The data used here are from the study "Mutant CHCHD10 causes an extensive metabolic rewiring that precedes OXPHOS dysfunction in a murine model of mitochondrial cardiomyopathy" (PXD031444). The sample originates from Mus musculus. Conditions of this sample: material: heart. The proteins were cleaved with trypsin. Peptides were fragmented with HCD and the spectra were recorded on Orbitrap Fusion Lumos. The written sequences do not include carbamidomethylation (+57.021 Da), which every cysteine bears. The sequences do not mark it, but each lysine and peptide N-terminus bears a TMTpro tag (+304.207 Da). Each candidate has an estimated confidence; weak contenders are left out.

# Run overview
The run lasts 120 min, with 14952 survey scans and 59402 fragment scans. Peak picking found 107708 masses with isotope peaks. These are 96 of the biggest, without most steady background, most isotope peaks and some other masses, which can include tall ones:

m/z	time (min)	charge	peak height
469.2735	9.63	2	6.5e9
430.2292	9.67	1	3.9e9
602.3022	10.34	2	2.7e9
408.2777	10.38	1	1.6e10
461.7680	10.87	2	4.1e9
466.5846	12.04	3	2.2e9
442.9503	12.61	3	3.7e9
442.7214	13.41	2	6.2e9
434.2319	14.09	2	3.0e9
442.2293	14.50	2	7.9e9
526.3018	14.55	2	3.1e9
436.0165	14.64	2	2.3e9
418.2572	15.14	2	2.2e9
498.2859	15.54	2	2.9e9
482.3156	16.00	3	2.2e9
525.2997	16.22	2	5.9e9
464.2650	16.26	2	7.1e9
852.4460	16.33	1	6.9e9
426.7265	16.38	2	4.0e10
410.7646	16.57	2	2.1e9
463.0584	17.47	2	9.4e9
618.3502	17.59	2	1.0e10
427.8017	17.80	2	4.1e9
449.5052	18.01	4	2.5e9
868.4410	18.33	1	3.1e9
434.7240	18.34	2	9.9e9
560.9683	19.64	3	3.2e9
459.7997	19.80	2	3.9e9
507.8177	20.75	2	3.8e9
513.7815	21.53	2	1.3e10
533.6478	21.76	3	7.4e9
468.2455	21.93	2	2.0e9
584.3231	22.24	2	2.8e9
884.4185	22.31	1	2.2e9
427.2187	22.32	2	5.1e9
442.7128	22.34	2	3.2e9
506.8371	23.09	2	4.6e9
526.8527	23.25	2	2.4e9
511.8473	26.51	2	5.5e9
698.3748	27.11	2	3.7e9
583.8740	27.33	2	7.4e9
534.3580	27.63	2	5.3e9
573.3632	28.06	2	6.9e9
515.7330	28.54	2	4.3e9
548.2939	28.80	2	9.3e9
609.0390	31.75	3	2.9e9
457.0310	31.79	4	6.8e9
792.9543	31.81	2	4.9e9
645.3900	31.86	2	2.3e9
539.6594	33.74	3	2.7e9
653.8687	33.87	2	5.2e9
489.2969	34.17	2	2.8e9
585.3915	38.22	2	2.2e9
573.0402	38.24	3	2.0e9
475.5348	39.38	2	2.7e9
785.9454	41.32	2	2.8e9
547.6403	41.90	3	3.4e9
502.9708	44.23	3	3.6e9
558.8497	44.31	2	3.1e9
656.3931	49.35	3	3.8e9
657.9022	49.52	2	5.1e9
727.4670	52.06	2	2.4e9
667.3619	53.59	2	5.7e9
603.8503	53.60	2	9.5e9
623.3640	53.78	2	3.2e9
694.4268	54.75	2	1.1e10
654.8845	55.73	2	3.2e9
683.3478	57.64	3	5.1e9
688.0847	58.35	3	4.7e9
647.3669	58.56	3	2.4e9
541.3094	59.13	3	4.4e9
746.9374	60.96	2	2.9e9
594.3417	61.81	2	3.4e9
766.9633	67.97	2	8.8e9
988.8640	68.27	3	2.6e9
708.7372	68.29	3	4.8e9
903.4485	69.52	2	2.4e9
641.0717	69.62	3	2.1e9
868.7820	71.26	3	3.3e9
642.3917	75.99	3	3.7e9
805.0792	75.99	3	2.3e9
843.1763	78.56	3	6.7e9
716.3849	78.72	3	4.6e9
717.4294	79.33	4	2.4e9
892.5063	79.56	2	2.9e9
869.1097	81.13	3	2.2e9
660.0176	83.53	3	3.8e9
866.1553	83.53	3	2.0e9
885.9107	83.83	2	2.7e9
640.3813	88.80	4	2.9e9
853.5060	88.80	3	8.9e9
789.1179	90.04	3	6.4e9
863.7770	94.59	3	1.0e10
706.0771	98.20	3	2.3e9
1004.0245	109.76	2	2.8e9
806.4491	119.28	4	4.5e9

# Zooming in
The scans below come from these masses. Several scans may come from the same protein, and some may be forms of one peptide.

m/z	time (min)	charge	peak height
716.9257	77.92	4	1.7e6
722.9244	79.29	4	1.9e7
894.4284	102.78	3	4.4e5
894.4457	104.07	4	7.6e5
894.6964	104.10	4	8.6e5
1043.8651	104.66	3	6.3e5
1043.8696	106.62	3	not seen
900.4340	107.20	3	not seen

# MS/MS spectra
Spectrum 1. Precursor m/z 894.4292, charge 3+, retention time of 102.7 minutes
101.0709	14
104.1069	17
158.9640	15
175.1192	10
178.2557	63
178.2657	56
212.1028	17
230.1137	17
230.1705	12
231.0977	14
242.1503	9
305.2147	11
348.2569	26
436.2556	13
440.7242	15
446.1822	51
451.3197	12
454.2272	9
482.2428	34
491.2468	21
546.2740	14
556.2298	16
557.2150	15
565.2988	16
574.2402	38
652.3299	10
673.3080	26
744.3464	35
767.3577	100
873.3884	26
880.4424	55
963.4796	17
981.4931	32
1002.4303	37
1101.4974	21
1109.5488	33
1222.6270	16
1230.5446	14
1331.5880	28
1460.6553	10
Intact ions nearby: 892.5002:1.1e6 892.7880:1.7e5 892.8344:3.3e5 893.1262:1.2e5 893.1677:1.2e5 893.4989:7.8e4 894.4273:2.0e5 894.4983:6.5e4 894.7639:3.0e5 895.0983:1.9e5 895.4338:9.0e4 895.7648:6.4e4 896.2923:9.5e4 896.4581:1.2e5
Peptide call: MESDLTQLQTEVEEAVQE[-18.0106]CR
Reliability: highly likely, 90%
Source protein: Myosin-6 (Myh6, Q02566)
Ions assigned:
Q immonium 101.0709
y1 175.1192
internal TQ-H2O 212.1028
internal TQ 230.1137
internal TE 231.0977
internal QL 242.1503
tag ion 305.2147
b1 436.2556
y3 446.1822
y4-H2O 556.2298
y4-NH3 557.2150
b2 565.2988
y4 574.2402
b3 652.3299
y5 673.3080
y6 744.3464
b4 767.3577
y7 873.3884
b5 880.4424
b6-H2O 963.4796
b6 981.4931
y8 1002.4303
y9 1101.4974
b7 1109.5488
b8 1222.6270
y10 1230.5446
y11 1331.5880

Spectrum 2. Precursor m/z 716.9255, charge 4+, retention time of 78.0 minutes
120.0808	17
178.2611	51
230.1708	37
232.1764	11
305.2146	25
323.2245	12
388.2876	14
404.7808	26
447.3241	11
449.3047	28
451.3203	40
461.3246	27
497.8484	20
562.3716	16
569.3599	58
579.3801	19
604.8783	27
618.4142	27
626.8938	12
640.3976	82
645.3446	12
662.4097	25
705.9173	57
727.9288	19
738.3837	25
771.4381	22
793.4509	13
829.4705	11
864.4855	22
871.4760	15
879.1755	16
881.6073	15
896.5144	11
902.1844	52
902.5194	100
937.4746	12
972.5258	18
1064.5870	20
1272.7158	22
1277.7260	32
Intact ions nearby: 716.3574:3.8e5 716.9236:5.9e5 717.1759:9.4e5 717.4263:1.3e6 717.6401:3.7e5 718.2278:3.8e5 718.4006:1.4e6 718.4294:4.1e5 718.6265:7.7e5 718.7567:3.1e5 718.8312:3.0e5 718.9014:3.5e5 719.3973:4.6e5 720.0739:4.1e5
Peptide call: KAITDAAMM[+15.9949]AE[-18.0106]ELKK
Reliability: about even, 45%
Runners-up: KAITDAAMM[+15.9949]AEE[-18.0106]LKK - about even, 45%
Source protein: Myosin-6 (Myh6, Q02566) (or a close relative)
Ions assigned (top candidate):
tag ion 305.2146
b2 2+ 404.7808
y1 451.3203
b3 2+ 461.3246
b5 2+ 569.3599
b6 2+ 604.8783
b7 2+ 640.3976
b8 2+ 705.9173
y7 2+ 727.9288
y8 2+ 793.4509
y10 2+ 864.4855
y12 2+ 972.5258
y14 2+ 1064.5870

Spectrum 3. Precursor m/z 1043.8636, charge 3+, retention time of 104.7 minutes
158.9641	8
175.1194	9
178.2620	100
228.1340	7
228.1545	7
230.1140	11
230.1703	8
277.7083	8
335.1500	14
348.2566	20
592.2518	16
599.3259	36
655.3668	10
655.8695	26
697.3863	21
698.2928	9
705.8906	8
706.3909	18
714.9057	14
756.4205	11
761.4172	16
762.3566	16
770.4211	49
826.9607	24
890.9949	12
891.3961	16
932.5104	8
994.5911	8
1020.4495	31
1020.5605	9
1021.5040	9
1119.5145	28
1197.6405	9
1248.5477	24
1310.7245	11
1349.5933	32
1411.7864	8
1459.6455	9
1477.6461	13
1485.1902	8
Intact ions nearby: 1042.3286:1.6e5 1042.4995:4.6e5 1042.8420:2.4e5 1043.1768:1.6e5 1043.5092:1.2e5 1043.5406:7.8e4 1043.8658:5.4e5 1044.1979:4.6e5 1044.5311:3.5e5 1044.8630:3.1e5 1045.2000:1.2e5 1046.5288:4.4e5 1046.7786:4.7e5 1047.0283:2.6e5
Peptide call: KM[+15.9949]ESD[-18.0106]LTQLQTEVEEAVQECR
Reliability: about even, 40%
Runners-up: KM[+15.9949]ES[-18.0106]DLTQLQTEVEEAVQECR - less likely, 25%; KM[+15.9949]E[-18.0106]SDLTQLQTEVEEAVQECR - less likely, 25%
Source protein: Myosin-6 (Myh6, Q02566)
Ions assigned (top candidate):
y1 175.1194
internal VQ 228.1340
internal TQ 230.1140
y2 335.1500
y4 592.2518
b5 2+ 599.3259
b6 2+ 655.8695
b7-H2O 2+ 697.3863
b7 2+ 706.3909
b8-H2O 2+ 761.4172
y6 762.3566
b8 2+ 770.4211
b9 2+ 826.9607
b10 2+ 890.9949
y7 891.3961
b11-H2O 2+ 932.5104
y8 1020.4495
y9 1119.5145
b5 1197.6405
y10 1248.5477
b6 1310.7245
y11 1349.5933
b7 1411.7864
y12-H2O 1459.6455
y12 1477.6461

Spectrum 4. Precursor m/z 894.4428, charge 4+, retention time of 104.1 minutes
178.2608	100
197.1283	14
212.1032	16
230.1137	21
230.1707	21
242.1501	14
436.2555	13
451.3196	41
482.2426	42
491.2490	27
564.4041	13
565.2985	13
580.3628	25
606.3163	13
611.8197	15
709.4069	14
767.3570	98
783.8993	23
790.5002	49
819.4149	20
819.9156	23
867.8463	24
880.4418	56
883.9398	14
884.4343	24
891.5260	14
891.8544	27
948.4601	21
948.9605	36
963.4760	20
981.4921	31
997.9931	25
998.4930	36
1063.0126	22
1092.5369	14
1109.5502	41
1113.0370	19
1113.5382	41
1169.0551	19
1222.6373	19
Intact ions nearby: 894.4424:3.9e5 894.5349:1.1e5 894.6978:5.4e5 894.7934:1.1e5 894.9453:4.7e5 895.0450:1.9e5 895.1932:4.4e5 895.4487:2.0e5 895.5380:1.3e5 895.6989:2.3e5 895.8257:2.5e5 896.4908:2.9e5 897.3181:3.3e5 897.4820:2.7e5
Compared with scan 1, the neutral mass is about 893.48 Da heavier. The peaks in common include scan 1's b1, b2, b4, b5, b6, b7 and b8.
Peptide call: MESDLTQLQTEVEEAVQECRNAEEK
Reliability: almost certain, 99%
Source protein: Myosin-6 (Myh6, Q02566)
Ions assigned:
internal TQ-H2O 212.1032
internal TQ 230.1137
internal QL 242.1501
b1 436.2555
y1 451.3196
b2 565.2985
y2 580.3628
y3 709.4069
b4 767.3570
y10 2+ 783.8993
y11 2+ 819.4149
y11 2+ M+1 819.9156
b5 880.4418
y12 2+ 883.9398
y12 2+ M+1 884.4343
y13 2+ 948.4601
y13 2+ M+1 948.9605
b6-H2O 963.4760
b6 981.4921
y14 2+ 997.9931
y14 2+ M+1 998.4930
b7 1109.5502
y16 2+ 1113.0370
y16 2+ M+1 1113.5382
b8 1222.6373

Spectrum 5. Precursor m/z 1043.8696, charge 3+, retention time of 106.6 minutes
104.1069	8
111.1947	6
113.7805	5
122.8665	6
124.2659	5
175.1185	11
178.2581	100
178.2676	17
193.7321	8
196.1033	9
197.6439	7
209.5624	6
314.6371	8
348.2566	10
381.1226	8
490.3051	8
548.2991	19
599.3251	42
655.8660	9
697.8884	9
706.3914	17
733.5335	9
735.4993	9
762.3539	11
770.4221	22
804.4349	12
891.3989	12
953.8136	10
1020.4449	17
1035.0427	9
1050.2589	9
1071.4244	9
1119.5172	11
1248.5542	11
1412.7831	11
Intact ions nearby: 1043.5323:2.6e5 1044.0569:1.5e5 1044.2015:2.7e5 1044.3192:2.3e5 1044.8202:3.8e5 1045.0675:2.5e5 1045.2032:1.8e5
Peptide call: KM[+15.9949]ESD[-18.0106]LTQLQTEVEEAVQECR
Reliability: about even, 40%
Runners-up: KM[+15.9949]ES[-18.0106]DLTQLQTEVEEAVQECR - less likely, 25%; KM[+15.9949]E[-18.0106]SDLTQLQTEVEEAVQECR - less likely, 25%
Source protein: Myosin-6 (Myh6, Q02566)
Ions assigned (top candidate):
y1 175.1185
b5 2+ 599.3251
b6 2+ 655.8660
b7 2+ 706.3914
y6 762.3539
b8 2+ 770.4221
y7 891.3989
y8 1020.4449
y9 1119.5172
y10 1248.5542

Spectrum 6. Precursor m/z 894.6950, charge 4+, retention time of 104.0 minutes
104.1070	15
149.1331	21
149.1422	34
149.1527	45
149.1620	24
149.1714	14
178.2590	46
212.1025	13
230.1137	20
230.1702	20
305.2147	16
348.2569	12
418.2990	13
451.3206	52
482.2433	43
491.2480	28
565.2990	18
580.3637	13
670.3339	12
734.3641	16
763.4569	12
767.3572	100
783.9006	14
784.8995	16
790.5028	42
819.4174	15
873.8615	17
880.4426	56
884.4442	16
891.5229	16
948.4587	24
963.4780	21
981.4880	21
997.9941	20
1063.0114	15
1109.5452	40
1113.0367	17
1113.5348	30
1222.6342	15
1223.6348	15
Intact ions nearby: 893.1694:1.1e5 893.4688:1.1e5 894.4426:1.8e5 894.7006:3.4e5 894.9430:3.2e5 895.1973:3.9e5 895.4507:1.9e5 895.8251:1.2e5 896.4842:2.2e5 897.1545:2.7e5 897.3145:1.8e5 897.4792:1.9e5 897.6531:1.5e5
Peptide call: MESDLTQLQTEVEEAVQECRNAEEK as its M+1 isotope
Reliability: almost certain, 98%
Source protein: Myosin-6 (Myh6, Q02566)
Ions assigned:
internal TQ-H2O 212.1025
internal TQ 230.1137
tag ion 305.2147
y1 451.3206
b2 565.2990
y2 580.3637
y8 2+ 670.3339
y9 2+ 734.3641
b4 767.3572
y10 2+ 783.9006
y11 2+ 819.4174
b5 880.4426
y13 2+ 948.4587
b6-H2O 963.4780
b6 981.4880
y14 2+ 997.9941
b7 1109.5452
y16 2+ 1113.0367
y16 2+ M+1 1113.5348
b8 1222.6342
b8 M+1 1223.6348

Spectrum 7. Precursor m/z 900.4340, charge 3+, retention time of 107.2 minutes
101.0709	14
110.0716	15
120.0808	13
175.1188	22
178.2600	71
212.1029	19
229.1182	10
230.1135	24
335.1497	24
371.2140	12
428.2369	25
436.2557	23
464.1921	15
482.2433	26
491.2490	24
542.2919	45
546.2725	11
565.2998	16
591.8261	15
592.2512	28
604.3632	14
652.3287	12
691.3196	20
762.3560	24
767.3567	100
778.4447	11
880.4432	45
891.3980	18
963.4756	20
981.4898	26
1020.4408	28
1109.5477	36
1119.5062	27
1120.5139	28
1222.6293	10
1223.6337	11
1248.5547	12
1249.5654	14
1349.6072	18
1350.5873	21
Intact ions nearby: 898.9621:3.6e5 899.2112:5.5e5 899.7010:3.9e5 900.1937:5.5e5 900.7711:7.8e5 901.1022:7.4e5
Relative to scan 1, this peptide measures about 18.01 Da heavier. Shared peaks include scan 1's b2, b3, b4, b5, b6, b7, b8 and y1. Moved by the same mass: that scan's y3 to 464.1921, y4 to 592.2512, y5 to 691.3196, y6 to 762.3560, y7 to 891.3980.
Peptide call: MESDLTQLQTEVEEAVQECR
Reliability: almost certain, 99%
Source protein: Myosin-6 (Myh6, Q02566)
Ions assigned:
Q immonium 101.0709
y1 175.1188
internal TQ-H2O 212.1029
internal DL 229.1182
internal TQ 230.1135
y2 335.1497
b1 436.2557
y3 464.1921
b2 565.2998
y4 592.2512
b3 652.3287
y5 691.3196
y6 762.3560
b4 767.3567
b5 880.4432
y7 891.3980
b6-H2O 963.4756
b6 981.4898
y8 1020.4408
b7 1109.5477
y9 1119.5062
y9 M+1 1120.5139
b8 1222.6293
b8 M+1 1223.6337
y10 1248.5547
y10 M+1 1249.5654
y11 1349.6072

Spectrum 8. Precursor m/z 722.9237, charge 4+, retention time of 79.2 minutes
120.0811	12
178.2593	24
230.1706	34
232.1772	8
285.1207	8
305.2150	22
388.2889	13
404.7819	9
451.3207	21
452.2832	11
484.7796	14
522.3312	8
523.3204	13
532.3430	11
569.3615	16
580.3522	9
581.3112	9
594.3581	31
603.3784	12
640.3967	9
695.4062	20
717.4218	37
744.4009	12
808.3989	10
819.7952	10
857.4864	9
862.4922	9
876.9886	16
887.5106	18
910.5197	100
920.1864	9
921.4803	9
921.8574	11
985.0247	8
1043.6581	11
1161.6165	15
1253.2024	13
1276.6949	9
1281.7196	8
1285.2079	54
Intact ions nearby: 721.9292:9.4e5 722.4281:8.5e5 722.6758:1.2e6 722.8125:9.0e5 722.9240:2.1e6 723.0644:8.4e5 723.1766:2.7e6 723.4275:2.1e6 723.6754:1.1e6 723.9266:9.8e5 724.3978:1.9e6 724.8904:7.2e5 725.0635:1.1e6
Peptide call: KAITDAAMMAEELKK, carrying a sodium ion in place of a proton (+21.982 Da) at an undetermined site
Reliability: about even, 40%
Runners-up: none of these - about even, 60%
Source protein: Myosin-6 (Myh6, Q02566) (or a close relative), if the peptide is right
Ions assigned:
tag ion 305.2150
b2 2+ 404.7819
y1 451.3207
b5 2+ 569.3615
b7 2+ 640.3967

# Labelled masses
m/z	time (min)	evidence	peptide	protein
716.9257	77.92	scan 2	KAITDAAMM[+15.9949]AE[-18.0106]ELKK (site uncertain)	Myh6 (or a close relative)
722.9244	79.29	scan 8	KAITDAAMMAEELKK plus a sodium ion in place of a proton (+21.982 Da), site not determined (only a guess)	Myh6 (or a close relative), if the peptide is right
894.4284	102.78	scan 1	MESDLTQLQTEVEEAVQE[-18.0106]CR	Myh6
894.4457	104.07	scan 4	MESDLTQLQTEVEEAVQECRNAEEK	Myh6
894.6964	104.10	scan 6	MESDLTQLQTEVEEAVQECRNAEEK as its M+1 isotope	Myh6
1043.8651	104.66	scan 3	KM[+15.9949]ESD[-18.0106]LTQLQTEVEEAVQECR (site uncertain)	Myh6
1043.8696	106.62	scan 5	KM[+15.9949]ESD[-18.0106]LTQLQTEVEEAVQECR (site uncertain)	Myh6
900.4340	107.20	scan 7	MESDLTQLQTEVEEAVQECR	Myh6

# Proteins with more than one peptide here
- Scans 1, 2, 3, 4, 5, 6 and 7: 4 peptides of Myosin-6 (Myh6, Q02566). These scans cover residues 1731-1756 and 1759-1773 of its 1938 residues. 1 of the peptides could also come from a close relative. Scan 8 may belong here too.